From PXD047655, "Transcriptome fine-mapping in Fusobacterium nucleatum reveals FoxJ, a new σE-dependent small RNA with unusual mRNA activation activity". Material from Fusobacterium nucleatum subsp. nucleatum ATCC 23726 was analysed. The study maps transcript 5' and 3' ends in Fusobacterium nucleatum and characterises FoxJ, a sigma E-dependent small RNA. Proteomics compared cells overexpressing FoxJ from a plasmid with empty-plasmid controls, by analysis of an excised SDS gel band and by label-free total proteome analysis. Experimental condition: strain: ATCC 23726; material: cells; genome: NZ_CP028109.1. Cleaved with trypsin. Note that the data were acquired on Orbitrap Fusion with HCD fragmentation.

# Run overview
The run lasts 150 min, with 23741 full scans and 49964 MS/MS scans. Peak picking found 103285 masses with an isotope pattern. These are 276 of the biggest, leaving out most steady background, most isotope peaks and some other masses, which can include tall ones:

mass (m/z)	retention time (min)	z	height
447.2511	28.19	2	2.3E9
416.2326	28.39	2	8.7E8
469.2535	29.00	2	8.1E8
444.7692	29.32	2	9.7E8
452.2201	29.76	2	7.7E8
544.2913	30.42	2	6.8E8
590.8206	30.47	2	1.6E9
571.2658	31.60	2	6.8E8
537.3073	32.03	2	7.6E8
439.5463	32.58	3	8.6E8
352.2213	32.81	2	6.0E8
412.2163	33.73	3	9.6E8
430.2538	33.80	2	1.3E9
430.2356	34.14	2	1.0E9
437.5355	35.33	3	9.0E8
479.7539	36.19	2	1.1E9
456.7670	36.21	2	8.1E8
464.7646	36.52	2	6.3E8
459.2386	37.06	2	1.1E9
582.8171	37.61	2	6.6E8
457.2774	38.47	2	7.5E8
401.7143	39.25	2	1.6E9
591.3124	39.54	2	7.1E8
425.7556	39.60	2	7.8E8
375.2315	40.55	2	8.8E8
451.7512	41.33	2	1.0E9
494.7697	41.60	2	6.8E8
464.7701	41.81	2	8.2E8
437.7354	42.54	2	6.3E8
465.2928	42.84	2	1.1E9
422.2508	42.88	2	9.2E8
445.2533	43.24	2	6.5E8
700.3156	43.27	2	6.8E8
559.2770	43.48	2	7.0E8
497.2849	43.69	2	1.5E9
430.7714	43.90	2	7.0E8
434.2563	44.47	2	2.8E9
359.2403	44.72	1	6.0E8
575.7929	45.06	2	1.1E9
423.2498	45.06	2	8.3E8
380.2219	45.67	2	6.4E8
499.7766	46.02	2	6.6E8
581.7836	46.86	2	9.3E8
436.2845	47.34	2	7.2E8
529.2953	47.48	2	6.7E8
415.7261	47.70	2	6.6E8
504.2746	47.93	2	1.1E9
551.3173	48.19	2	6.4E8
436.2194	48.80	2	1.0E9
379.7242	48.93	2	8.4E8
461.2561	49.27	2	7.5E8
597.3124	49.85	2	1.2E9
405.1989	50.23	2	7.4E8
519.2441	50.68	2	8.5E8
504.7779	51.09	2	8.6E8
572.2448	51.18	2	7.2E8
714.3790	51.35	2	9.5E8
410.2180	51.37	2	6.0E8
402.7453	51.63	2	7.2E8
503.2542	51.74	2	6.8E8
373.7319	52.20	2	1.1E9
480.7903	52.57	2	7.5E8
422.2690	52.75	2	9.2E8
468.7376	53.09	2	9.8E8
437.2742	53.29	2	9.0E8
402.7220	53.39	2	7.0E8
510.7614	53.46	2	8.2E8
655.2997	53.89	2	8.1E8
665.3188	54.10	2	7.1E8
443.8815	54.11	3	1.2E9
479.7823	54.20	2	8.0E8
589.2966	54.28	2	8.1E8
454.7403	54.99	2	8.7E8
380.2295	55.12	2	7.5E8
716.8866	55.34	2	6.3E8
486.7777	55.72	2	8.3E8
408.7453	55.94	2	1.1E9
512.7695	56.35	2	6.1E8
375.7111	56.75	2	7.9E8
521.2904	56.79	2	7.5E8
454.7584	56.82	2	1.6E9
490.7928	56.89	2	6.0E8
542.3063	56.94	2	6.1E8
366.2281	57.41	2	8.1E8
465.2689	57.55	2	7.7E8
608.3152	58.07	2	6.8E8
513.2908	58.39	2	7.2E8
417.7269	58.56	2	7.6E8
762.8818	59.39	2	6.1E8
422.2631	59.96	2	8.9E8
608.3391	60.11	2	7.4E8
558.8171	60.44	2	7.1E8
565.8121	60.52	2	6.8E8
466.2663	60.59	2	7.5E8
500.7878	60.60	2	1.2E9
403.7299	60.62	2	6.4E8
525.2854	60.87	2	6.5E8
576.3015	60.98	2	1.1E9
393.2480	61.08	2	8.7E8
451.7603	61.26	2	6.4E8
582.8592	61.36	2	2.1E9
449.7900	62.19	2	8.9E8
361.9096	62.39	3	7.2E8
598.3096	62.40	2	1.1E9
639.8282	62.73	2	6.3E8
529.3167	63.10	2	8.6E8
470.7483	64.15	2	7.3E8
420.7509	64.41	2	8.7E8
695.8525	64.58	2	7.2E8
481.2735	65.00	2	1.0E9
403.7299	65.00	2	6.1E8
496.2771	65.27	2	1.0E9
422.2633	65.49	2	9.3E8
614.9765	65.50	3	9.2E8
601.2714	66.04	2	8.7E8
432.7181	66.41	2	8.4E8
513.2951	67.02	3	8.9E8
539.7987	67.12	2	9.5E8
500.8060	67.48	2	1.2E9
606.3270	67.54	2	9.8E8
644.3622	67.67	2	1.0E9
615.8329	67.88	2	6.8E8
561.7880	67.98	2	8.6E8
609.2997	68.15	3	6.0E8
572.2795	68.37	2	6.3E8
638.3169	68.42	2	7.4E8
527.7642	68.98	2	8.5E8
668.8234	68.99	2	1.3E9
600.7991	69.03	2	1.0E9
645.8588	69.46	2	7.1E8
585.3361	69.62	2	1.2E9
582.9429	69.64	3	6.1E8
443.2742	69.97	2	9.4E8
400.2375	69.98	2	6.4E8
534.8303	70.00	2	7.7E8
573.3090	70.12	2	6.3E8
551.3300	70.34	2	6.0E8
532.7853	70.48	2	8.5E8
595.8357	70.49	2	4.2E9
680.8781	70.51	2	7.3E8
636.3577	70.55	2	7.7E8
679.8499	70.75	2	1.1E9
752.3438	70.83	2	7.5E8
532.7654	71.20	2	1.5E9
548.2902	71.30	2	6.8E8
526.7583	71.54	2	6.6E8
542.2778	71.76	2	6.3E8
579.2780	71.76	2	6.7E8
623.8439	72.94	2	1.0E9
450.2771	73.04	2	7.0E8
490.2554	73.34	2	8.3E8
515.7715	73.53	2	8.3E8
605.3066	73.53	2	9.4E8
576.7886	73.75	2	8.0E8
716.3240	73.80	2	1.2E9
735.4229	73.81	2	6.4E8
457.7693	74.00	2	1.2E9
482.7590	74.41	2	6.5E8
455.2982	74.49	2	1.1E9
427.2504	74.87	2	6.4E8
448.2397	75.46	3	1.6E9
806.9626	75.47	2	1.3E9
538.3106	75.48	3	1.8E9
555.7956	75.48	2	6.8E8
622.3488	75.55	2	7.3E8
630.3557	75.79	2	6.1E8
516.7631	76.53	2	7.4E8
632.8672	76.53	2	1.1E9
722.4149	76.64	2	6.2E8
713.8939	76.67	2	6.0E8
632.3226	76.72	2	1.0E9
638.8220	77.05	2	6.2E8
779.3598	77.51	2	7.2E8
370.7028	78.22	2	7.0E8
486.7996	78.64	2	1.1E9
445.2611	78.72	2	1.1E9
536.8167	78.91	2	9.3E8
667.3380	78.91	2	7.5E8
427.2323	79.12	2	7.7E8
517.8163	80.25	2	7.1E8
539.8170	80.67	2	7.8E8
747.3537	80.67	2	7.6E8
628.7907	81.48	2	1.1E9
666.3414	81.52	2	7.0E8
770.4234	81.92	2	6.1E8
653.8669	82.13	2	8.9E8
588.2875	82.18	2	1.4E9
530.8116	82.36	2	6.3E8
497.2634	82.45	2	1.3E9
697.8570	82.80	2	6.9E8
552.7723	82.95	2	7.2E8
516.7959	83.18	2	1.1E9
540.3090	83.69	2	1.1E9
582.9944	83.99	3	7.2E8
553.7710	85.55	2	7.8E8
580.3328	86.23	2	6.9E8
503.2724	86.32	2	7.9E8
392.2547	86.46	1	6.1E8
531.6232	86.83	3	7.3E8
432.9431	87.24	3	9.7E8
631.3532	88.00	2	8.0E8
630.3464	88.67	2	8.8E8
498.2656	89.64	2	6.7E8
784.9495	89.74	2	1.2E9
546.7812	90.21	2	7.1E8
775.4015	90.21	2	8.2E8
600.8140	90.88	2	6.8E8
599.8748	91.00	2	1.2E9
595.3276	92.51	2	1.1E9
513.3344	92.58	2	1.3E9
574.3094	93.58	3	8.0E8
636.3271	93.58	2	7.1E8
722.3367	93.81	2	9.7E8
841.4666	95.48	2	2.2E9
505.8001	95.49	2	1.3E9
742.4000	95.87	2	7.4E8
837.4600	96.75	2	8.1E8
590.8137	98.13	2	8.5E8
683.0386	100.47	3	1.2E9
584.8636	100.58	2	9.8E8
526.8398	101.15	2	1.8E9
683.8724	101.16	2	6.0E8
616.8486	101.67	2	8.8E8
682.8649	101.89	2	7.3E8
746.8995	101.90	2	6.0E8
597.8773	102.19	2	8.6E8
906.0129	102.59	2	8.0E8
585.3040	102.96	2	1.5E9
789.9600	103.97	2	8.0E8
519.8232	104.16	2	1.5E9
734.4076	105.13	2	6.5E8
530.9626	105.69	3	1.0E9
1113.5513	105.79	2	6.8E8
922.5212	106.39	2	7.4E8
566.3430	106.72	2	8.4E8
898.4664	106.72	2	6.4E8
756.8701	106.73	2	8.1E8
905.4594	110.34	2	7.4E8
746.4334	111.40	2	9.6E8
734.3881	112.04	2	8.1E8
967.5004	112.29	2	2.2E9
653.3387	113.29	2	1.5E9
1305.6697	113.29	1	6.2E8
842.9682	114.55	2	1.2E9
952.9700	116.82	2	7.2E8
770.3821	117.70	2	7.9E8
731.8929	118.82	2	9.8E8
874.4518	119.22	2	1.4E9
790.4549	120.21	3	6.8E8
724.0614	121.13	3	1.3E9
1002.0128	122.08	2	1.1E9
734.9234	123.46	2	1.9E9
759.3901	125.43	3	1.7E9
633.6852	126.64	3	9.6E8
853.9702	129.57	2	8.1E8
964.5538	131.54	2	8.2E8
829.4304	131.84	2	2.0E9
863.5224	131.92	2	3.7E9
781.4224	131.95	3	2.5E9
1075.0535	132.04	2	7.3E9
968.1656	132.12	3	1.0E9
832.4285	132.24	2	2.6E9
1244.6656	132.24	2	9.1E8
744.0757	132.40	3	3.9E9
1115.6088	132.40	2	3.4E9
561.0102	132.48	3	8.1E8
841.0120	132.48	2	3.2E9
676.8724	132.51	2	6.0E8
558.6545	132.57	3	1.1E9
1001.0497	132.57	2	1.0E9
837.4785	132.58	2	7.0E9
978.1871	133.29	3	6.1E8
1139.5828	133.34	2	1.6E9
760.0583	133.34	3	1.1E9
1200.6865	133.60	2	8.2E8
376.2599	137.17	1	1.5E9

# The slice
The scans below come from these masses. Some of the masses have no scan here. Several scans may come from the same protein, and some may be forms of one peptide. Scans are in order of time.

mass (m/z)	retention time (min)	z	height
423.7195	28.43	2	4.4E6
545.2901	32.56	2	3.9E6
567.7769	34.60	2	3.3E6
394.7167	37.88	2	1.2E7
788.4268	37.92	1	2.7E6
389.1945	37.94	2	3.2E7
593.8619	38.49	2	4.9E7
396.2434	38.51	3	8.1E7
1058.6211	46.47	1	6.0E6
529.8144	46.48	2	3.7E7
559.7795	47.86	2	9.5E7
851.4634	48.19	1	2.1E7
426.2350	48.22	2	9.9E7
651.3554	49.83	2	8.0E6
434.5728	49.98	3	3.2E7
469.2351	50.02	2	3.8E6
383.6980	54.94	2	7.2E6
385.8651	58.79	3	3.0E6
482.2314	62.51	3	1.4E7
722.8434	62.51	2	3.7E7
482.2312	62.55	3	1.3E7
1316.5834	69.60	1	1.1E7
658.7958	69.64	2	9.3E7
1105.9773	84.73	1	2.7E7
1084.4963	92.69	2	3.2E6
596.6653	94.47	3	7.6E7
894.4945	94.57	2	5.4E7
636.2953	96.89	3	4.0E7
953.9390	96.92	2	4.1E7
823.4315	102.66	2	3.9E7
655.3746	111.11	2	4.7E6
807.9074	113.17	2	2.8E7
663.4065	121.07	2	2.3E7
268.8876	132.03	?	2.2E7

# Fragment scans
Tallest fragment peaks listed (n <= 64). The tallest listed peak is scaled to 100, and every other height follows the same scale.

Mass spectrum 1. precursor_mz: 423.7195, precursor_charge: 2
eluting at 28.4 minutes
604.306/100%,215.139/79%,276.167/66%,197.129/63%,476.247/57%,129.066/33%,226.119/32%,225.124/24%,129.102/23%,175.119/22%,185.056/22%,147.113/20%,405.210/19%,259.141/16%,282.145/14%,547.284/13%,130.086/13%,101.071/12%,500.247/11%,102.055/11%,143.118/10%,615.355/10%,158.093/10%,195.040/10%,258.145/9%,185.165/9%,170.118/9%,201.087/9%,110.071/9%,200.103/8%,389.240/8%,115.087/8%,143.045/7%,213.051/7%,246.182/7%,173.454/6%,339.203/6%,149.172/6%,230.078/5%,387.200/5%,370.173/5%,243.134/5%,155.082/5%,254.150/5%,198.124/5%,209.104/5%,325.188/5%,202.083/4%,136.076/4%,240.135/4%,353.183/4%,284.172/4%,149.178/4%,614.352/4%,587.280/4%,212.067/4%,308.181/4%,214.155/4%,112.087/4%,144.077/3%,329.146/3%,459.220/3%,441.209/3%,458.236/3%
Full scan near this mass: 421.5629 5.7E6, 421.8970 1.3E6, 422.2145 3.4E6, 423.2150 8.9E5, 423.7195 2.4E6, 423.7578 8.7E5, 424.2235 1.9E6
Putative peptide: EIGAAETR
Match confidence: 0.99
Peak identities:
604.306,y6
215.139,a2
276.167,y2
476.247,y4
129.066,internal-GA
225.124,b2-H2O
175.119,y1
405.210,y3
259.141,y2-NH3
282.145,b3-H2O
547.284,y5
101.071,internal-GA-CO
102.055,a1
158.093,y1-NH3
201.087,internal-AE
200.103,internal-GAA
387.200,y3-H2O
243.134,b2
353.183,b4-H2O
587.280,y6-NH3
112.087,Imm-R-NH3
329.146,internal-GAAE
459.220,y4-NH3
458.236,y4-H2O

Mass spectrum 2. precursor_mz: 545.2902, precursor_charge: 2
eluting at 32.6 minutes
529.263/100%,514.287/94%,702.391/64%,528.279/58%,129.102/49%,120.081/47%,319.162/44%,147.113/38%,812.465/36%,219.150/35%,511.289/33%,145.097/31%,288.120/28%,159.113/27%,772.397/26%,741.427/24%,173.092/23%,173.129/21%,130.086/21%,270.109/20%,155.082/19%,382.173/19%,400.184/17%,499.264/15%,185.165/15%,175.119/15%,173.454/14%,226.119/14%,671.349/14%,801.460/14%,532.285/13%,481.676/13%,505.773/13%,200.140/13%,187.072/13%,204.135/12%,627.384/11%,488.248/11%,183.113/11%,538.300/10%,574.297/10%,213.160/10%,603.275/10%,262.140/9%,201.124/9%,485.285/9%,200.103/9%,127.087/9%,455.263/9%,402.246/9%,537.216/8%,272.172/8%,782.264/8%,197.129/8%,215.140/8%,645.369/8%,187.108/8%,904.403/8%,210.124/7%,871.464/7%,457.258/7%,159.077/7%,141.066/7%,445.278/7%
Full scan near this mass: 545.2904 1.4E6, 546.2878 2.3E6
Putative peptide: ADTVGLGRDGK isolated at M+1
Match confidence: 0.99
Peak identities:
702.391,y7
129.102,y1-H2O
319.162,y3
147.113,y1
288.120,b3
130.086,y1-NH3
270.109,b3-H2O
801.460,y8
532.285,y5
187.072,b2
204.135,y2
645.369,y6
187.108,y2-NH3
159.077,a2

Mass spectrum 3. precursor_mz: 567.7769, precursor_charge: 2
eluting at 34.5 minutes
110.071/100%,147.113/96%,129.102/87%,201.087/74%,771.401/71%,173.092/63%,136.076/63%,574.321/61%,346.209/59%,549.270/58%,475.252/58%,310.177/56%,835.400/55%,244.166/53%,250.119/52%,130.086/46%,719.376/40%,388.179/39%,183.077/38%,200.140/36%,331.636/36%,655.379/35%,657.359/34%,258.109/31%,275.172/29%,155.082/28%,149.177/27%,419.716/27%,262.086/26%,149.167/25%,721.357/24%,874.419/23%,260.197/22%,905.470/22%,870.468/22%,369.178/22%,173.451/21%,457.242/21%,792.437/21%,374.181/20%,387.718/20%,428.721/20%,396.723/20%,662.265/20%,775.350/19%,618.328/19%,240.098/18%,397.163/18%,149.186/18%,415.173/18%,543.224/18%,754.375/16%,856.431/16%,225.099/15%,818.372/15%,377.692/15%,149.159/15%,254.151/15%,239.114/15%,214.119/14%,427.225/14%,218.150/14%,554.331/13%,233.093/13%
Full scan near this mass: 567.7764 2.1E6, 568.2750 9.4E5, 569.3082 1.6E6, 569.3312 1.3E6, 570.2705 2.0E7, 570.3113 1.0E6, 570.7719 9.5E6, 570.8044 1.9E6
Putative peptide: EAVNM(ox)VEAGAK
Match confidence: 0.99
Peak identities:
147.113,y1
129.102,y1-H2O
201.087,b2
771.401,y8-CH4SO
173.092,a2
574.321,y6
346.209,y4
475.252,y5
835.400,y8
130.086,y1-NH3
183.077,b2-H2O
200.140,y2-H2O
657.359,y7-CH4SO
258.109,internal-EAG
275.172,y3
721.357,y7
870.468,y9-CH4SO
457.242,y5-H2O
240.098,internal-EAG-H2O
543.224,b5-H2O
818.372,y8-NH3
218.150,y2
Probable co-eluting peptide: NYHTLM(ox)NPK (2+, m/z 567.28): y2 244.166, b3 415.173, y5 618.328, y6 719.376, y7 856.431

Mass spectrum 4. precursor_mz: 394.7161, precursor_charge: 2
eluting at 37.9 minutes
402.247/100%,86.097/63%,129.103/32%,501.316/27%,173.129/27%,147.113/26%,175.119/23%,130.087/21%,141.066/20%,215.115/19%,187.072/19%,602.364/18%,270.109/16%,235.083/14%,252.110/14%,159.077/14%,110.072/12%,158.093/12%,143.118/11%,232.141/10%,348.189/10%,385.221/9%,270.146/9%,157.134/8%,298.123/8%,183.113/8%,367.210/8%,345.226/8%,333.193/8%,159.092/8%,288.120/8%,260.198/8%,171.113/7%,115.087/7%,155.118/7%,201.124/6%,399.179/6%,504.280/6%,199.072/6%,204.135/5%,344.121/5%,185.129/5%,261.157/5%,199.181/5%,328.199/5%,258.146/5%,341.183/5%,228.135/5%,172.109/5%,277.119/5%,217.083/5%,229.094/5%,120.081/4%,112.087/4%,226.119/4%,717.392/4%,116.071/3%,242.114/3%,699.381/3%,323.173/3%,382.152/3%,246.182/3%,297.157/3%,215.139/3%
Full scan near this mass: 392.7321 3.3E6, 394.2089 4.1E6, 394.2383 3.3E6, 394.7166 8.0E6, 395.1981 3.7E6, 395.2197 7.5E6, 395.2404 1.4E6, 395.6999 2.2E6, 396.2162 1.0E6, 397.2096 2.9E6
Putative peptide: ADTVGLGR
Match confidence: 0.99
Peak identities:
402.247,y4
86.097,Imm-L/I
501.316,y5
173.129,internal-TV-CO
175.119,y1
215.115,y2-NH3
187.072,b2
602.364,y6
270.109,b3-H2O
159.077,a2
158.093,y1-NH3
143.118,internal-GL-CO
232.141,y2
385.221,y4-NH3
183.113,internal-TV-H2O
345.226,y3
288.120,b3
171.113,internal-GL
201.124,internal-TV
199.072,internal-DT-H2O
328.199,y3-NH3
258.146,internal-TVG
228.135,internal-GLG
217.083,internal-DT
112.087,Imm-R-NH3
717.392,y7
699.381,y7-H2O

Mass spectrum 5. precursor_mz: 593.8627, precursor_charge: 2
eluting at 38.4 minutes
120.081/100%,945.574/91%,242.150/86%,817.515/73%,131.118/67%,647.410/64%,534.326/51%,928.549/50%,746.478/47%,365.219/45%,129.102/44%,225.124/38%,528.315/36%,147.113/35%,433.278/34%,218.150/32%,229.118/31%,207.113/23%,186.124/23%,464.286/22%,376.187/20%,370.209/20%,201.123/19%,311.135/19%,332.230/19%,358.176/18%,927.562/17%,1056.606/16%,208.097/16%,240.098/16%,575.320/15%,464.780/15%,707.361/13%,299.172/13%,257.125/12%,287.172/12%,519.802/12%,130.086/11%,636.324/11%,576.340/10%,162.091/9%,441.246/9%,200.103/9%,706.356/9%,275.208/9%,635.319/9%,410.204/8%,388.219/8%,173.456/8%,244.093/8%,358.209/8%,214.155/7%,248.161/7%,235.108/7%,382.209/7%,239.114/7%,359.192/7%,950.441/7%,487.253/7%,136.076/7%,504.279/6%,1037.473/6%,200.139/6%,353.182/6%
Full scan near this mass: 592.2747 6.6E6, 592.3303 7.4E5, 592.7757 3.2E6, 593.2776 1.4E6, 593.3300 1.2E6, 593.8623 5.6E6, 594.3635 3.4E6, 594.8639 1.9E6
Putative peptide: LQQAVLTTGKK
Match confidence: 0.99
Peak identities:
945.574,y9
242.150,b2
817.515,y8
647.410,y6
534.326,y5
928.549,y9-NH3
746.478,y7
129.102,y1-H2O
225.124,b2-NH3
528.315,y10-H2O²⁺
147.113,y1
433.278,y4
186.124,internal-GK
464.286,y9-H2O²⁺
370.209,b3
332.230,y3
927.562,y9-H2O
1056.606,y10-NH3
464.780,y9-NH3²⁺
299.172,internal-QAV
257.125,internal-QQ
287.172,internal-TGK
130.086,y1-NH3
441.246,b4
200.103,internal-QA
275.208,y2
388.219,internal-TTGK
214.155,a2
353.182,b3-NH3

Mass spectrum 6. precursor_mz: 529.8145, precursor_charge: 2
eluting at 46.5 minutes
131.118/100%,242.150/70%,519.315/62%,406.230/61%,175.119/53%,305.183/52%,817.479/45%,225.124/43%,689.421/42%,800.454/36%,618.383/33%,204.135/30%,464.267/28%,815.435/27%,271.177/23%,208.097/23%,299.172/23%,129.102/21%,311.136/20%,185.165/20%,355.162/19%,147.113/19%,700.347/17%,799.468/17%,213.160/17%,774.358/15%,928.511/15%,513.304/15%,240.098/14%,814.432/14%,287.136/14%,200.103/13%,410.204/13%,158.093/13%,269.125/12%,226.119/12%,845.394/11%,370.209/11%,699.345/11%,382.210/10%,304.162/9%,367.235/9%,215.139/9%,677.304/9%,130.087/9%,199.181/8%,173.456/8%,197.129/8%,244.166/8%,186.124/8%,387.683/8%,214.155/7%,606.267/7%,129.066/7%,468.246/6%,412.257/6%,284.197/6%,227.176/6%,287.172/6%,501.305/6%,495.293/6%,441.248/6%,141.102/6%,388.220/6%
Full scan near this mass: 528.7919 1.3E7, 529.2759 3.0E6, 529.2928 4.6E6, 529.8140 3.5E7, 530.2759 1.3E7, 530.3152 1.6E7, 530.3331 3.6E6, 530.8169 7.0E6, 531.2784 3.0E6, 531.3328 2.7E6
Relative to scan 5, this peptide measures about 128.10 Da lighter. The peaks in common include that scan's b2, b3, b4 and y1. Moved by the same mass: that scan's y3 to 204.135 (y2 here), y4 to 305.183 (y3 here), y5 to 406.230 (y4 here), y6 to 519.315 (y5 here), y7 to 618.383 (y6 here).
Putative peptide: LQQAVLTTGK
Match confidence: 0.99
Peak identities:
242.150,b2
519.315,y5
406.230,y4
305.183,y3
817.479,y8
225.124,b2-NH3
689.421,y7
800.454,y8-NH3
618.383,y6
204.135,y2
464.267,y9-H2O²⁺
299.172,internal-QAV
129.102,y1-H2O
185.165,internal-VL-CO
147.113,y1
799.468,y8-H2O
213.160,internal-VL
928.511,y9-NH3
200.103,internal-QA
370.209,b3
215.139,internal-LT
130.087,y1-NH3
197.129,internal-LT-H2O
186.124,y2-H2O
214.155,a2
412.257,internal-QAVL
284.197,internal-AVL
287.172,y3-H2O
501.305,y5-H2O
441.248,b4
388.220,y4-H2O

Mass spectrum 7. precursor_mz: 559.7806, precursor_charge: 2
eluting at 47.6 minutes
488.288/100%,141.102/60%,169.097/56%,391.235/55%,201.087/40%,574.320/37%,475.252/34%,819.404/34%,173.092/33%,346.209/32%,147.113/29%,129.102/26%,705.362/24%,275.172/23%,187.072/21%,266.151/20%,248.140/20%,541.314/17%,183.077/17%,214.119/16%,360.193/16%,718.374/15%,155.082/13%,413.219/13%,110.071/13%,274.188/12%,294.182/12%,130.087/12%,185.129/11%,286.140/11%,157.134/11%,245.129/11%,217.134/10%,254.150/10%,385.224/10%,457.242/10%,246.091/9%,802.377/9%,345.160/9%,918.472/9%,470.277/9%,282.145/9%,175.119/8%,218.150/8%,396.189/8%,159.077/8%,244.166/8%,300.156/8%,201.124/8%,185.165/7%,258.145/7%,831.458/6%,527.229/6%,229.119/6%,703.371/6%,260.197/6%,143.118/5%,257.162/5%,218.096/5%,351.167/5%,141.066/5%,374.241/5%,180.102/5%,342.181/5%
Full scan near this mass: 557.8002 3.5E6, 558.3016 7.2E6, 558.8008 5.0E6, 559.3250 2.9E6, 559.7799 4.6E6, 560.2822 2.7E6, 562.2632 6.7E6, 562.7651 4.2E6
Relative to scan 3, this peptide measures about 15.99 Da lighter. Recurring here: that scan's b2, y1, y2, y3, y4, y5 and y6. Moved by the same mass: scan 3's y7 to 705.362, y8 to 819.404.
Putative peptide: EAVNMVEAGAK
Match confidence: 0.99
Peak identities:
201.087,b2
574.320,y6
475.252,y5
819.404,y8
173.092,a2
346.209,y4
147.113,y1
129.102,y1-H2O
705.362,y7
275.172,y3
183.077,b2-H2O
130.087,y1-NH3
457.242,y5-H2O
802.377,y8-NH3
345.160,internal-VNM
918.472,y9
282.145,b3-H2O
218.150,y2
396.189,b4-H2O
300.156,b3
201.124,y2-NH3
258.145,y3-NH3
527.229,b5-H2O
257.162,y3-H2O

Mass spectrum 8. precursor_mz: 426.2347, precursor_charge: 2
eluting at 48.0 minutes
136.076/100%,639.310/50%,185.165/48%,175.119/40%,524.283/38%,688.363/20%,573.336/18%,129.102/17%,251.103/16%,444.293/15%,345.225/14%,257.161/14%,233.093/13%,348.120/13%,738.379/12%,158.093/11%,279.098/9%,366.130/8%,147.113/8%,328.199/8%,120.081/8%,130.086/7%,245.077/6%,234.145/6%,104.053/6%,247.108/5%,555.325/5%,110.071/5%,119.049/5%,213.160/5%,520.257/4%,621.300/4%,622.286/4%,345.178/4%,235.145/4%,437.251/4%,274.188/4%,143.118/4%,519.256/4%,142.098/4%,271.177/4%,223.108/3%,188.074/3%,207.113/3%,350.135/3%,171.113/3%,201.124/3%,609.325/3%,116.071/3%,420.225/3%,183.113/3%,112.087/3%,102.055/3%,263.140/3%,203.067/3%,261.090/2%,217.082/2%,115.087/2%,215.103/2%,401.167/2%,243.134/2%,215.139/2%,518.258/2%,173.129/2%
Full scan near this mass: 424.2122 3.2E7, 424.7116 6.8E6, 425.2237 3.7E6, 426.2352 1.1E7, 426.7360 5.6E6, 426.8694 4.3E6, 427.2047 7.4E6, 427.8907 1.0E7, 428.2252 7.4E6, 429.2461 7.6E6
Putative peptide: LVDSYVR
Match confidence: 0.99
Peak identities:
136.076,Imm-Y
639.310,y5
185.165,a2
175.119,y1
524.283,y4
251.103,internal-SY
257.161,y2-NH3
233.093,internal-SY-H2O
348.120,internal-DSY-H2O
738.379,y6
158.093,y1-NH3
366.130,internal-DSY
213.160,b2
621.300,y5-H2O
622.286,y5-NH3
235.145,internal-YV-CO
437.251,y3
274.188,y2
223.108,internal-SY-CO
420.225,y3-NH3
112.087,Imm-R-NH3
263.140,internal-YV
203.067,internal-DS
215.103,internal-VD
Probable co-eluting peptide: YDEVGLR (2+, m/z 426.22): b2 279.098, y3 345.225, y4 444.293, y5 573.336, y6 688.363

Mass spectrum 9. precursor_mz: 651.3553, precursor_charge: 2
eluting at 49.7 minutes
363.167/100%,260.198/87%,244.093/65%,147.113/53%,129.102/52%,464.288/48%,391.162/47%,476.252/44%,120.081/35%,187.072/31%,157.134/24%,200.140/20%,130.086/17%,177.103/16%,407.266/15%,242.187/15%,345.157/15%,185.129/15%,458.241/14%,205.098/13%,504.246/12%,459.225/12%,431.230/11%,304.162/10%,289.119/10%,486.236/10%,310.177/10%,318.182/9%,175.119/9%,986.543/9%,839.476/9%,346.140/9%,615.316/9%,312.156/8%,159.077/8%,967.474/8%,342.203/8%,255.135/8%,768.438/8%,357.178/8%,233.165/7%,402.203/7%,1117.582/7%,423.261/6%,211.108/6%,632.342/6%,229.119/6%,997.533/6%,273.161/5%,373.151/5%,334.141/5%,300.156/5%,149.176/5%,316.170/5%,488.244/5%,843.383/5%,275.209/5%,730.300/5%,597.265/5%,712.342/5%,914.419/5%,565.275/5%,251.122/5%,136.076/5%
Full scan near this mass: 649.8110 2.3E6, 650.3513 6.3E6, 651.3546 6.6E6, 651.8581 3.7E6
Putative peptide: AIMFAHENIKK
Match confidence: 0.99
Peak identities:
147.113,y1
129.102,y1-H2O
120.081,Imm-F
157.134,a2
130.086,y1-NH3
185.129,b2
986.543,y8
839.476,y7
768.438,y6
1117.582,y9
316.170,b3
275.209,y2
914.419,b8

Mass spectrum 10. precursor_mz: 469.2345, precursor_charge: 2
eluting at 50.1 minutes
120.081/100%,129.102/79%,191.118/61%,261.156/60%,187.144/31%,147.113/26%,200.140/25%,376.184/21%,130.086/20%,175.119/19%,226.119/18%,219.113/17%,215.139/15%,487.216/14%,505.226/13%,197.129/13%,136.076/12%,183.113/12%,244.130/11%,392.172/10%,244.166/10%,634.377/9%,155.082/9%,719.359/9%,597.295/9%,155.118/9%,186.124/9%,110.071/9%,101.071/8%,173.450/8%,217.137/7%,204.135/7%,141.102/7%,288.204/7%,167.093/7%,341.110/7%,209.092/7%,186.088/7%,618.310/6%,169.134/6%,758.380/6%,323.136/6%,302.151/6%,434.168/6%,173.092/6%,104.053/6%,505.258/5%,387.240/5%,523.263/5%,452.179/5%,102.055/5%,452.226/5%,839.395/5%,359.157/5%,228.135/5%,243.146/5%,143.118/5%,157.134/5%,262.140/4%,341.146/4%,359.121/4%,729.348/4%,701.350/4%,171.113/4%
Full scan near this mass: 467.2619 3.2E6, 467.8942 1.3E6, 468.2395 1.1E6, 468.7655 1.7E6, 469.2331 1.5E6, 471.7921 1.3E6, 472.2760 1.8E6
Putative peptide: AFTIENDK
Match confidence: 0.99
Peak identities:
120.081,Imm-F
129.102,y1-H2O
191.118,a2
147.113,y1
376.184,y3
130.086,y1-NH3
219.113,b2
487.216,y4-H2O
505.226,y4
244.130,y2-H2O
719.359,y6
341.110,internal-END-H2O
618.310,y5
302.151,b3-H2O
102.055,Imm-E
359.157,y3-NH3
262.140,y2
359.121,internal-END
701.350,y6-H2O

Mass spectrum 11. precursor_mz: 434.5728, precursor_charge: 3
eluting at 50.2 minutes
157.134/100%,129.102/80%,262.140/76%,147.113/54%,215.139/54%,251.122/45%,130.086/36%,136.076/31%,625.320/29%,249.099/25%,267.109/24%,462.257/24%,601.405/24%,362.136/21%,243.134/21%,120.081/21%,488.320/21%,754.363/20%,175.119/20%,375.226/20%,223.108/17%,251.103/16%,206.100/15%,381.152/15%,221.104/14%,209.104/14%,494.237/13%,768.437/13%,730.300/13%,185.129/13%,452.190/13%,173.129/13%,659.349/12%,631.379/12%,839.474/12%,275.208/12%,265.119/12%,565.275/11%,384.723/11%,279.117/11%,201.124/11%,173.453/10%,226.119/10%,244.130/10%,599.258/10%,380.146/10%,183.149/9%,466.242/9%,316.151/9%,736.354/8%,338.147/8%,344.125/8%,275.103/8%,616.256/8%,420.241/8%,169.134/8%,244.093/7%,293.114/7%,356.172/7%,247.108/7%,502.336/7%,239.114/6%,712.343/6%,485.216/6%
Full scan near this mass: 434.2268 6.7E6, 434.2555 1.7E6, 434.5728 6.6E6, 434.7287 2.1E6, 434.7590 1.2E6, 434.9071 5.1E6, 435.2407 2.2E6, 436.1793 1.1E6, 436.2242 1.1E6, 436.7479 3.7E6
The same neutral mass as scan 9, at another charge and at about the same time. The peaks in common include scan 9's b2, y1, y2, y6 and y7.
Putative peptide: AIMFAHENIKK
Match confidence: 0.99
Peak identities:
157.134,a2
129.102,y1-H2O
147.113,y1
130.086,y1-NH3
120.081,Imm-F
381.152,internal-HEN
494.237,internal-HENI
768.437,y6
185.129,b2
452.190,internal-AHEN
631.379,y5
839.474,y7
275.208,y2
384.723,y6²⁺
338.147,internal-AHE
420.241,y7²⁺
356.172,internal-FAH
502.336,y4
485.216,internal-FAHE
Probable co-eluting peptide: IEYSIDK (2+, m/z 434.23): b2 243.134, y2 262.140, y3 375.226, y4 462.257, y5 625.320, y6 754.363

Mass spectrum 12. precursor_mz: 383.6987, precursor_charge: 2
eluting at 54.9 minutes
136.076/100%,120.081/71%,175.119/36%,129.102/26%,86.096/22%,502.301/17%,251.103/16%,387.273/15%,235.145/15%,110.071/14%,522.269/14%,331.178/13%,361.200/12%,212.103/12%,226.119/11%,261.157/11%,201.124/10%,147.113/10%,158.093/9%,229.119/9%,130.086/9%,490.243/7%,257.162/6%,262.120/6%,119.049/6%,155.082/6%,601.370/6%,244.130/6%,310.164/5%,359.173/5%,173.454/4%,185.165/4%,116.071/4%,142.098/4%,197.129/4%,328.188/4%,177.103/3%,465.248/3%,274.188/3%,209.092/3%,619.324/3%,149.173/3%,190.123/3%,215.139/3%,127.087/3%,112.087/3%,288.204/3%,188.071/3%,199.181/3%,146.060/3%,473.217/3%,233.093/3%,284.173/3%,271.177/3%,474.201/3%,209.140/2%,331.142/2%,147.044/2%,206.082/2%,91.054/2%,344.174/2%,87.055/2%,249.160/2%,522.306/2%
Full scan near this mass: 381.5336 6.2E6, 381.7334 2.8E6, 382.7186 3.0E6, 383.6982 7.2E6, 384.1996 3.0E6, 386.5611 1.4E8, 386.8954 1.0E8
Putative peptide: FPGGFNK
Match confidence: 0.99
Peak identities:
120.081,Imm-F
129.102,y1-H2O
522.269,y5
331.178,a4
212.103,internal-PGG
261.157,y2
147.113,y1
130.086,y1-NH3
262.120,internal-GGF
244.130,y2-NH3
310.164,y6²⁺
359.173,b4
465.248,y4
619.324,y6
473.217,internal-PGGFN
87.055,Imm-N

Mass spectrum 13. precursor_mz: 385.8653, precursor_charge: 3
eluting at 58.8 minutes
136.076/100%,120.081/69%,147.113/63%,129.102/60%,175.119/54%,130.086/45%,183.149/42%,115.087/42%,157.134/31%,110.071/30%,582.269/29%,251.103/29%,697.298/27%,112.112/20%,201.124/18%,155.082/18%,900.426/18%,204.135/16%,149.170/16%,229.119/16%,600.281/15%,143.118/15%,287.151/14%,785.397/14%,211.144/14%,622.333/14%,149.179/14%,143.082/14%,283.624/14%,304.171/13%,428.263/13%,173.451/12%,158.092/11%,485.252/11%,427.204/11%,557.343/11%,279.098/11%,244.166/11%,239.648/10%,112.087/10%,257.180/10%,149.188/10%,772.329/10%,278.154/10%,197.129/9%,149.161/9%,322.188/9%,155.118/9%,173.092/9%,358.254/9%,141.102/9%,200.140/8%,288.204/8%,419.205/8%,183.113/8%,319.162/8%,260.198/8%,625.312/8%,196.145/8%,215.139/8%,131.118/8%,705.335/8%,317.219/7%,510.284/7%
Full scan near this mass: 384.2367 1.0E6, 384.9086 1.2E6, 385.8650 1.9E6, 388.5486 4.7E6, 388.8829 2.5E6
Putative peptide: AAIDYFRN(deam)GK
Match confidence: 0.99
Peak identities:
136.076,Imm-Y
120.081,Imm-F
147.113,y1
129.102,y1-H2O
130.086,y1-NH3
115.087,a2
582.269,internal-DYFR
900.426,y7
204.135,y2
785.397,y6
622.333,y5
143.082,b2
112.087,Imm-R-NH3
419.205,internal-FRN(deam)
319.162,y3

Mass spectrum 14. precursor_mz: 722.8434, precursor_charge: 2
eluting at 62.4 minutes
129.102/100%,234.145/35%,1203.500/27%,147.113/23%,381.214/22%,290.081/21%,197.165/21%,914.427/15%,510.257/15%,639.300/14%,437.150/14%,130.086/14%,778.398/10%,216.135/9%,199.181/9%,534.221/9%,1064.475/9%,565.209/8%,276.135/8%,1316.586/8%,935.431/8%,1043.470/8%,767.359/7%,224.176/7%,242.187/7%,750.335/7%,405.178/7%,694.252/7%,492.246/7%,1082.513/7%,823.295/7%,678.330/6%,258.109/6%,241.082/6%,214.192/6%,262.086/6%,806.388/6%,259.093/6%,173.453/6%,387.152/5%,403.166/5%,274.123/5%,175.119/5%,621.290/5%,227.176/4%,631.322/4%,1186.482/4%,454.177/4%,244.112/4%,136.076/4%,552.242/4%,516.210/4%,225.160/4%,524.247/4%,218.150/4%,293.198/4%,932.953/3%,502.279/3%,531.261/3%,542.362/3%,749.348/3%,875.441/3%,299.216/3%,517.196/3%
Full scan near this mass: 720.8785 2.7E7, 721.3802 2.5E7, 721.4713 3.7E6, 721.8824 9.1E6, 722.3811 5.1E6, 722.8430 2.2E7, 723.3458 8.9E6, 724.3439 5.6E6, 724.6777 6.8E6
Putative peptide: KIC(cam)EFQEEFSK
Match confidence: 0.99
Peak identities:
129.102,y1-H2O
234.145,y2
1203.500,y9
147.113,y1
381.214,y3
290.081,internal-C(cam)E
914.427,y7
510.257,y4
639.300,y5
437.150,internal-C(cam)EF
130.086,y1-NH3
778.398,a6
216.135,y2-H2O
534.221,internal-EFQE
1064.475,b8
565.209,internal-C(cam)EFQ
276.135,internal-FQ
1316.586,y10
935.431,b7
1043.470,y8
767.359,y6
224.176,b2-H2O
242.187,b2
750.335,y6-NH3
405.178,internal-EFQ
492.246,y4-H2O
678.330,b5
258.109,internal-QE
241.082,internal-EE-H2O
214.192,a2
262.086,internal-C(cam)E-CO
806.388,b6
259.093,internal-EE
387.152,internal-QEE
403.166,internal-IC(cam)E
274.123,internal-IC(cam)
621.290,y5-H2O
1186.482,y9-NH3
225.160,b2-NH3
531.261,b4
749.348,y6-H2O

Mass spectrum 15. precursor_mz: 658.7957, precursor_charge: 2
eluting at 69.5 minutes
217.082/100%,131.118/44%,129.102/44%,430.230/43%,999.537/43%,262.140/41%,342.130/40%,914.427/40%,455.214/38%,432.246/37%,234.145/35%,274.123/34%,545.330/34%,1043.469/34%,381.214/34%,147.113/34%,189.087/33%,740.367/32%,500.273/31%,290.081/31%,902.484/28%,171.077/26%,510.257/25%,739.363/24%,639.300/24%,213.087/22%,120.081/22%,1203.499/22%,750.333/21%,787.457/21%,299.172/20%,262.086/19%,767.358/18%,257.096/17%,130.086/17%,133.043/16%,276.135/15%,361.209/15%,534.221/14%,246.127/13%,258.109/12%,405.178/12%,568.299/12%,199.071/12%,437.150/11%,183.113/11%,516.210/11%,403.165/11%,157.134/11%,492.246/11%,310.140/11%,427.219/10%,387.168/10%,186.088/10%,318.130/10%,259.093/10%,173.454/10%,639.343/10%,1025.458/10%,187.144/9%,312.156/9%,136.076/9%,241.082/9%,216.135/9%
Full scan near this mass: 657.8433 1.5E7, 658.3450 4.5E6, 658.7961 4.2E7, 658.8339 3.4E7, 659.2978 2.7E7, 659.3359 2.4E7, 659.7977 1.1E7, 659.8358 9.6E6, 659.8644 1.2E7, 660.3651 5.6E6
Relative to scan 14, this peptide measures about 128.10 Da lighter. Recurring here: that scan's y2, y3, y4, y5, y6, y7, y8 and y9. Shifted by that mass: that scan's b4 to 403.165 (b3 here).
Putative peptide: IC(cam)EFQEEFSK
Match confidence: 0.99
Peak identities:
129.102,y1-H2O
914.427,y7
234.145,y2
274.123,b2
1043.469,y8
381.214,y3
147.113,y1
510.257,y4
639.300,y5
120.081,Imm-F
1203.499,y9
750.333,y6-NH3
767.358,y6
130.086,y1-NH3
133.043,Imm-C(cam)
534.221,internal-EFQE
246.127,a2
405.178,internal-EFQ
437.150,internal-C(cam)EF
403.165,b3
492.246,y4-H2O
387.168,internal-EFQ-H2O
1025.458,y8-H2O
216.135,y2-H2O
Probable co-eluting peptide: TDTPDEIIAVDK (2+, m/z 658.83): b2 217.082, y2 262.140, b3 318.130, y3 361.209, y4 432.246, y5 545.330, y7 787.457, y8 902.484, y9 999.537

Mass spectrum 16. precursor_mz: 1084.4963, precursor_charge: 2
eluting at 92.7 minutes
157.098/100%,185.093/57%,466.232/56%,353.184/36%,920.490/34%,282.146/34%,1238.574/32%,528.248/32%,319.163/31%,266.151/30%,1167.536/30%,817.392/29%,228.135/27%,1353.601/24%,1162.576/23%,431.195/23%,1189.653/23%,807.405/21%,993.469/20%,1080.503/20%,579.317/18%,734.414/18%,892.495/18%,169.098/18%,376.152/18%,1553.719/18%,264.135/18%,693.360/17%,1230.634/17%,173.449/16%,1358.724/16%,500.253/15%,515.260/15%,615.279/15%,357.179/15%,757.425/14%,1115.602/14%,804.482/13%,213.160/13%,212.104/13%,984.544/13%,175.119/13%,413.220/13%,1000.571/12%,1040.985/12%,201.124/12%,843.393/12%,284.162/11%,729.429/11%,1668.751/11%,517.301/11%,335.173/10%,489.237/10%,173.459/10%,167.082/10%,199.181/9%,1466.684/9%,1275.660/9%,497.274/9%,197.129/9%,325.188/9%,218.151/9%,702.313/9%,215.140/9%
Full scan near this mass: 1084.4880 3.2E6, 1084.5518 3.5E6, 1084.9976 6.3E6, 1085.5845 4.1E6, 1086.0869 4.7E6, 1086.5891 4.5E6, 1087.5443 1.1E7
Putative peptide: SPPAFDSLDASSGENNLFGDK
Match confidence: 0.99
Peak identities:
157.098,a2
185.093,b2
466.232,y4
353.184,b4
282.146,b3
1238.574,y12
528.248,internal-PPAFD
319.163,y3
266.151,internal-PPA
1167.536,y11
228.135,internal-NL
1353.601,y13
431.195,internal-PAFD
807.405,y7
993.469,y9
1080.503,y10
579.317,y5
169.098,internal-PA
1553.719,y15
264.135,b3-H2O
693.360,y6
500.253,b5
615.279,b6
413.220,internal-PPAF
1040.985,y20²⁺
201.124,internal-SL
1668.751,y16
335.173,b4-H2O
167.082,b2-H2O
1466.684,y14
325.188,a4
702.313,b7

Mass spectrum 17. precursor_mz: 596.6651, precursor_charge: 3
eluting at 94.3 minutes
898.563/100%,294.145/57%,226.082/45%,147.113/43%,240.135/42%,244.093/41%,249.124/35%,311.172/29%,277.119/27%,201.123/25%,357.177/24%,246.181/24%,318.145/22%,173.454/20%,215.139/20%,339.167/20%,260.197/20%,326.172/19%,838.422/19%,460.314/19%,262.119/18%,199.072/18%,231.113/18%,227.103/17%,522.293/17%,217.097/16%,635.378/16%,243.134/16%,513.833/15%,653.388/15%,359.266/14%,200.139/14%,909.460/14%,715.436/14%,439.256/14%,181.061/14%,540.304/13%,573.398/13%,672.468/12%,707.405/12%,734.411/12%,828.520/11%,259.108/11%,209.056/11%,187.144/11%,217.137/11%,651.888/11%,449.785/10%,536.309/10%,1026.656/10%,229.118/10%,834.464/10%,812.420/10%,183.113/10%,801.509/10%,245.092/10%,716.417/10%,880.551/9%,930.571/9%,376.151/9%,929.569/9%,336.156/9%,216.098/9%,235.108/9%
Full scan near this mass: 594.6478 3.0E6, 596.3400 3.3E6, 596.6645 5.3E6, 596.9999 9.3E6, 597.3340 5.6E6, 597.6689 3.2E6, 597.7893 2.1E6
Putative peptide: ENIEFEKPEVLTLVK
Match confidence: 0.99
Peak identities:
898.563,y8
226.082,b2-H2O
147.113,y1
244.093,b2
357.177,b3
246.181,y2
339.167,b3-H2O
326.172,internal-PEV
460.314,y4
513.833,y9²⁺
653.388,internal-PEVLTL
359.266,y3
439.256,internal-PEVL
540.304,internal-PEVLT
573.398,y5
672.468,y6
707.405,y12-H2O²⁺
651.888,y11²⁺
449.785,y8²⁺
1026.656,y9
801.509,y7
880.551,y8-H2O
216.098,a2

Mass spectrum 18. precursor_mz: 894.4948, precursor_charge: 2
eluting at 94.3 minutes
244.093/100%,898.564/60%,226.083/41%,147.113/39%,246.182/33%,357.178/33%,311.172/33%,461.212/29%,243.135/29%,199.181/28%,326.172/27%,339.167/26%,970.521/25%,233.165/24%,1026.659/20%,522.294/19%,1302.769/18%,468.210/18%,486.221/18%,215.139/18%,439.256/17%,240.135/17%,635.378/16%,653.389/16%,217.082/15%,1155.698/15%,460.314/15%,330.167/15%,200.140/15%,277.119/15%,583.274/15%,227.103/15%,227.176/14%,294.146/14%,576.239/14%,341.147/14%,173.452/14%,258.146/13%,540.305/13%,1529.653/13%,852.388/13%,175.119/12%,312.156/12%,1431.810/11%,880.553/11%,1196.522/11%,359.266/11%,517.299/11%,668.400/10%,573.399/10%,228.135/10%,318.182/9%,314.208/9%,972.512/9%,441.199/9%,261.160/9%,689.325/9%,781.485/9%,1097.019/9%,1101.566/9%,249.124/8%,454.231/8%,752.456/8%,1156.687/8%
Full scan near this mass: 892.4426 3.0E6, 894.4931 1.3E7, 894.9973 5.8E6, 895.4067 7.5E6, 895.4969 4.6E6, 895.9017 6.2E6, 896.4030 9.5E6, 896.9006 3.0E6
Same neutral mass as scan 17, at another charge and at about the same time. The peaks in common include that scan's b3, y1, y2, y3, y4, y5, y8 and y9.
Putative peptide: ENIEFEKPEVLTLVK
Match confidence: 0.99
Peak identities:
244.093,b2
898.564,y8
226.083,b2-H2O
147.113,y1
246.182,y2
357.178,b3
243.135,internal-IE
326.172,internal-PEV
339.167,b3-H2O
1026.659,y9
1302.769,y11
468.210,b4-H2O
486.221,b4
215.139,internal-LT
439.256,internal-PEVL
240.135,internal-EK-H2O
653.389,internal-PEVLTL
1155.698,y10
460.314,y4
200.140,internal-NI-CO
277.119,internal-EF
227.103,internal-PE
258.146,internal-EK
540.305,internal-PEVLT
1431.810,y12
880.553,y8-H2O
359.266,y3
573.399,y5
228.135,internal-NI
249.124,internal-EF-CO
Probable co-eluting peptide: IISELEMPNEIEIQK (2+, m/z 893.47): b2 227.176, b3 314.208, y4 517.299, y8 970.521, y9 1101.566

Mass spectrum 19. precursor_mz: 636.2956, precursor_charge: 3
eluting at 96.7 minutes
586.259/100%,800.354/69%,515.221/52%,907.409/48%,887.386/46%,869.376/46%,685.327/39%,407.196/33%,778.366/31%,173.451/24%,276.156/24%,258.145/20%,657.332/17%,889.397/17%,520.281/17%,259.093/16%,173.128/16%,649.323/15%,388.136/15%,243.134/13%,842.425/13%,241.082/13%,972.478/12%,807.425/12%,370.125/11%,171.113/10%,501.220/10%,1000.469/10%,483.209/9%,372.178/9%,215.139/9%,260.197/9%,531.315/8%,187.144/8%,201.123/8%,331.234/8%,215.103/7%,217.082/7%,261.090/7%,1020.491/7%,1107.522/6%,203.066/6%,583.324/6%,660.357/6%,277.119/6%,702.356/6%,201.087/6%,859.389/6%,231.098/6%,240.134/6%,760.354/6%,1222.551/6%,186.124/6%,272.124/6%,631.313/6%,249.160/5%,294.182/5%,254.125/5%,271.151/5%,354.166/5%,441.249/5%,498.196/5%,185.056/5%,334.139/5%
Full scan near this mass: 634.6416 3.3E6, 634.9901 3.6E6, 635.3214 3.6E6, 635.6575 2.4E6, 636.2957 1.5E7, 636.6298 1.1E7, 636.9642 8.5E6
Putative peptide: NREDAVDSLEEELMEK
Match confidence: 0.99
Peak identities:
586.259,b5
800.354,b7
515.221,b4
907.409,y7
887.386,b8
869.376,b8-H2O
685.327,b6
407.196,y3
778.366,y6
276.156,y2
258.145,y2-H2O
657.332,a6
889.397,y7-H2O
520.281,y4
259.093,internal-EE
173.128,internal-SL-CO
649.323,y5
388.136,internal-EEE
243.134,internal-LE
241.082,internal-EE-H2O
972.478,a9
370.125,internal-EEE-H2O
501.220,internal-LEEE
1000.469,b9
372.178,internal-LEE
215.139,internal-LE-CO
201.123,internal-SL
215.103,internal-VD
261.090,internal-ME
1020.491,y8
1107.522,y9
203.066,internal-DS
859.389,a8
231.098,internal-EE-CO
760.354,y6-H2O
1222.551,y10
631.313,y5-H2O
254.125,b2-NH3
271.151,b2
354.166,internal-LEE-H2O
498.196,b4-NH3
185.056,internal-DS-H2O
Probable co-eluting peptide: VAADGKYDYIFEAEALK (3+, m/z 634.99): b2 171.113, y2 260.197, y3 331.234, y5 531.315, y6 660.357, y7 807.425

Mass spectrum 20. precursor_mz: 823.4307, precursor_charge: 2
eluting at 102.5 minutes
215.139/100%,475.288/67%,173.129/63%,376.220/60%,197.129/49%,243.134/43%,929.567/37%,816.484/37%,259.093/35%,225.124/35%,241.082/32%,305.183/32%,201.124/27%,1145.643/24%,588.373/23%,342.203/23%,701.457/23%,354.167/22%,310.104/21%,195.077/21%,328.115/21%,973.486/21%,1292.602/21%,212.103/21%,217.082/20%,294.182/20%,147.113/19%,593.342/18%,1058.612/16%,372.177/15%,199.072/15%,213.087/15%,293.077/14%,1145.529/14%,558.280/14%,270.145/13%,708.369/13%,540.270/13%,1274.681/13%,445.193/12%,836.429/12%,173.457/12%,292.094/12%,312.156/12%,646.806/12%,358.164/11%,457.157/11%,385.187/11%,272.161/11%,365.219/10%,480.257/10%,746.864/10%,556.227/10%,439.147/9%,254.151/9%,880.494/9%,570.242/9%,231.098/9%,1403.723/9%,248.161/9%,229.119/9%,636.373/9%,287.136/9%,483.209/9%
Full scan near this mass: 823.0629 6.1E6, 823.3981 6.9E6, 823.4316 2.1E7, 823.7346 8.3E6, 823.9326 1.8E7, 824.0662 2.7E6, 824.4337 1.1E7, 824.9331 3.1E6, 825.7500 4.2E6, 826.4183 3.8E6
Putative peptide: ELEESELDLIVAGTK
Match confidence: 0.99
Peak identities:
215.139,a2
475.288,y5
376.220,y4
243.134,b2
929.567,y9
816.484,y8
259.093,internal-EE
225.124,b2-H2O
241.082,internal-EE-H2O
305.183,y3
201.124,internal-LD-CO
1145.643,y11
588.373,y6
342.203,internal-LDL
701.457,y7
354.167,b3-H2O
217.082,internal-ES
147.113,y1
1058.612,y10
372.177,b3
199.072,internal-ES-H2O
1274.681,y12
445.193,internal-SELD
358.164,internal-ELD
570.242,b5-H2O
231.098,internal-EE-CO
1403.723,y13
248.161,y2
229.119,internal-LD
483.209,b4-H2O

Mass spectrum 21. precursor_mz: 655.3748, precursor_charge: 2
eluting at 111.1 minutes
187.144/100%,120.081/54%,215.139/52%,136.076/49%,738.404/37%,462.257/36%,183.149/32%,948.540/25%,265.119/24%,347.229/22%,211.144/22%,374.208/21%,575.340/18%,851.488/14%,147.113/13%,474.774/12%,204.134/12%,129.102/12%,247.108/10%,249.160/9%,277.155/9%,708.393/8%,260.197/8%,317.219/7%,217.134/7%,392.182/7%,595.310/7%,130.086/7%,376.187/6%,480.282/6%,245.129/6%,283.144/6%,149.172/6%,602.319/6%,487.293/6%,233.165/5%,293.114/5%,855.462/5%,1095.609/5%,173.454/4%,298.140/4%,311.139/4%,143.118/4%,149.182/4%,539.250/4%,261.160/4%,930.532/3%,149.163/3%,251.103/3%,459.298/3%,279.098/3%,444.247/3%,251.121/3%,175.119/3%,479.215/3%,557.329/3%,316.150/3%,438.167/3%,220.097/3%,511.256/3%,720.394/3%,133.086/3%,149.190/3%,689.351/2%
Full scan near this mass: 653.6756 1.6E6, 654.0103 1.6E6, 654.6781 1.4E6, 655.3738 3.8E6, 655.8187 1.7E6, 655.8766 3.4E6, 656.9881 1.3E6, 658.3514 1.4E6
Putative peptide: TLFPIYLN(deam)SLK
Match confidence: 0.99
Peak identities:
187.144,a2
120.081,Imm-F
215.139,b2
136.076,Imm-Y
738.404,y6
462.257,y4
183.149,internal-PI-CO
948.540,y8
347.229,y3
211.144,internal-PI
374.208,internal-PIY
575.340,y5
851.488,y7
147.113,y1
474.774,y8²⁺
129.102,y1-H2O
249.160,internal-IY-CO
277.155,internal-IY
260.197,y2
217.134,internal-FP-CO
392.182,internal-YLN(deam)
130.086,y1-NH3
245.129,internal-FP
602.319,internal-PIYLN(deam)
487.293,internal-PIYL
233.165,internal-LF-CO
1095.609,y9
298.140,internal-LN(deam)S-H2O
261.160,internal-LF
930.532,y8-H2O
444.247,y4-H2O
479.215,internal-YLN(deam)S
557.329,y5-H2O
316.150,internal-LN(deam)S
720.394,y6-H2O
689.351,internal-PIYLN(deam)S

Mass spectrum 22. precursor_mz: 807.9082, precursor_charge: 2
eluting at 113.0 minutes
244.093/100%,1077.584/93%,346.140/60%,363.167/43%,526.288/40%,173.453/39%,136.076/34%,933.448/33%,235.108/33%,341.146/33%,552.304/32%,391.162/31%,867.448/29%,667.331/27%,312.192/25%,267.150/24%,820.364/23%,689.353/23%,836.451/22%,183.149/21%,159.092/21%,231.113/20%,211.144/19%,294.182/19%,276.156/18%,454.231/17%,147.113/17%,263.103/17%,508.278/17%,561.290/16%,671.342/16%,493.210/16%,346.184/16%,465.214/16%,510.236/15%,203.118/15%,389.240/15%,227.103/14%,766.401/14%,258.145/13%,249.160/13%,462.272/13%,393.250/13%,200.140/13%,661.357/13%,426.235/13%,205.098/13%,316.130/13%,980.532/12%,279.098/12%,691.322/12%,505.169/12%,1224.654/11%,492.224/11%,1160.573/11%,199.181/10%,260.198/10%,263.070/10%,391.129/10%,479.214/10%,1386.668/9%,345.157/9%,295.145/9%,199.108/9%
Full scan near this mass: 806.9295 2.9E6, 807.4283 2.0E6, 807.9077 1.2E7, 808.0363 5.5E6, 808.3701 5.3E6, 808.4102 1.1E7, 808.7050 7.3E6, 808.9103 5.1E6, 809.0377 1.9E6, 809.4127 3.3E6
Putative peptide: GADFFPLTVDYIEK
Match confidence: 0.99
Peak identities:
244.093,b3
1077.584,y9
363.167,a4
526.288,internal-PLTVD
136.076,Imm-Y
552.304,y4
391.162,b4
867.448,y7
667.331,y5
312.192,internal-PLT
689.353,internal-PLTVDY
294.182,internal-PLT-H2O
276.156,y2
147.113,y1
389.240,y3
766.401,y6
258.145,y2-H2O
980.532,y8
1224.654,y10
479.214,internal-TVDY
Probable co-eluting peptide: ILPENIIEVMDNGR (2+, m/z 806.92): y3 346.184, y6 691.322, y7 820.364, y8 933.448, y10 1160.573, y12 1386.668

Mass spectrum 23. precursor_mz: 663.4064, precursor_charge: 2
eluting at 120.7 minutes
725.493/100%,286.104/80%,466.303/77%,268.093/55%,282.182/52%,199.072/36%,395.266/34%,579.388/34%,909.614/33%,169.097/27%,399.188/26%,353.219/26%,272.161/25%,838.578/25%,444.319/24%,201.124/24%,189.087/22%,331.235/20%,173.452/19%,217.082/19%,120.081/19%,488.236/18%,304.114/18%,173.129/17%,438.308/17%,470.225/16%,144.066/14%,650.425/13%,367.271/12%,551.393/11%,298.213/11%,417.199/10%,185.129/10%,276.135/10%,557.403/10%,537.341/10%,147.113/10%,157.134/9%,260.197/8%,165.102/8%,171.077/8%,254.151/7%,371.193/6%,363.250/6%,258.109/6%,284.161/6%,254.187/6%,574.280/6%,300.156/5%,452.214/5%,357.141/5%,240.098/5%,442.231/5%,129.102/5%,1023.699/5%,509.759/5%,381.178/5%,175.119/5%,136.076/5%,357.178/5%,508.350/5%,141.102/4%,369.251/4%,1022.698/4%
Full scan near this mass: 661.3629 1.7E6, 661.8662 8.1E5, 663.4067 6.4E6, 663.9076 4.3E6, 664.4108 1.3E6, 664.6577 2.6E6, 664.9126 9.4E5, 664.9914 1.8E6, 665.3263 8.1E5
Putative peptide: DTSLAIPAILALK
Match confidence: 0.99
Peak identities:
725.493,y7
286.104,b3-H2O
466.303,internal-PAILA
282.182,internal-AIP
199.072,b2-H2O
395.266,internal-LAIP
579.388,internal-PAILAL
909.614,y9
169.097,internal-PA
399.188,b4-H2O
353.219,internal-AIPA
272.161,internal-SLA
838.578,y8
444.319,y4
201.124,internal-SL
189.087,a2
331.235,y3
217.082,b2
488.236,b5
304.114,b3
173.129,internal-SL-CO
470.225,b5-H2O
298.213,internal-LAI
417.199,b4
185.129,internal-LA
557.403,y5
147.113,y1
157.134,internal-LA-CO
260.197,y2
254.151,internal-SLA-H2O
363.250,y7²⁺
129.102,y1-H2O
1023.699,y10 13C
141.102,internal-PA-CO
369.251,internal-AILA
1022.698,y10

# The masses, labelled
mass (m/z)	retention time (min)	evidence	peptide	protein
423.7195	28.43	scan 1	EIGAAETR	BD-FAE-like domain-containing protein (D5RAM4)
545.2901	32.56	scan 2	ADTVGLGRDGK isolated at M+1	BD-FAE-like domain-containing protein (D5RAM4)
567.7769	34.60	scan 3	EAVNM(ox)VEAGAK	pnp
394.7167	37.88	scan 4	ADTVGLGR	BD-FAE-like domain-containing protein (D5RAM4)
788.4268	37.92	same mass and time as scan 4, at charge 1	ADTVGLGR	BD-FAE-like domain-containing protein (D5RAM4)
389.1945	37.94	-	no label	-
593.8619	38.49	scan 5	LQQAVLTTGKK	pnp
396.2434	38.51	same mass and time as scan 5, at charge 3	LQQAVLTTGKK	pnp
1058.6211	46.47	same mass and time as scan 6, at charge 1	LQQAVLTTGK	pnp
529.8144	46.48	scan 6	LQQAVLTTGK	pnp
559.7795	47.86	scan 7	EAVNMVEAGAK	pnp
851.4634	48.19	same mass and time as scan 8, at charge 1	LVDSYVR	a variant or close relative of pnp
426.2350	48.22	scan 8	LVDSYVR	a variant or close relative of pnp
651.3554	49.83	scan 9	AIMFAHENIKK	pnp
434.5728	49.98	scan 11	AIMFAHENIKK	pnp
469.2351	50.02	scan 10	AFTIENDK	BD-FAE-like domain-containing protein (D5RAM4) (or a close relative)
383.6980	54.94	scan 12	FPGGFNK	pnp
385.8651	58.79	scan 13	AAIDYFRN(deam)GK	BD-FAE-like domain-containing protein (D5RAM4)
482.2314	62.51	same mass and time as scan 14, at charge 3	KIC(cam)EFQEEFSK	pnp
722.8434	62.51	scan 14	KIC(cam)EFQEEFSK	pnp
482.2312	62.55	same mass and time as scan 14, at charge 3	KIC(cam)EFQEEFSK	pnp
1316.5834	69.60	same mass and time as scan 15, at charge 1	IC(cam)EFQEEFSK	pnp
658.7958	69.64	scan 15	IC(cam)EFQEEFSK	pnp
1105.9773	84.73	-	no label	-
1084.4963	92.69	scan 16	SPPAFDSLDASSGENNLFGDK	BD-FAE-like domain-containing protein (D5RAM4)
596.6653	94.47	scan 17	ENIEFEKPEVLTLVK	pnp
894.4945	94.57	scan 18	ENIEFEKPEVLTLVK	pnp
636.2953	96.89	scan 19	NREDAVDSLEEELMEK	pnp
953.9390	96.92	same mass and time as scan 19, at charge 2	NREDAVDSLEEELMEK	pnp
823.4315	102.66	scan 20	ELEESELDLIVAGTK	pnp
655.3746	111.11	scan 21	TLFPIYLN(deam)SLK	BD-FAE-like domain-containing protein (D5RAM4)
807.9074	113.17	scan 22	GADFFPLTVDYIEK	pnp
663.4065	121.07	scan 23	DTSLAIPAILALK	BD-FAE-like domain-containing protein (D5RAM4)
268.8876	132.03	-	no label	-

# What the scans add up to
- Scans 1, 2, 4, 10, 13, 16, 21 and 23: 8 peptides of BD-FAE-like domain-containing protein (HMPREF0397_0259, D5RAM4). These scans cover residues 112-122, 215-222, 295-305, 352-359, 377-397, 415-424 and 471-483 of its 521 residues. 1 of the peptides could also come from a close relative.
- Scans 3, 5, 6, 7, 8, 9, 11, 12, 14, 15, 17, 18, 19, 20 and 22: 12 peptides of Polyribonucleotide nucleotidyltransferase (pnp, Q8RIA1) or of its close relatives.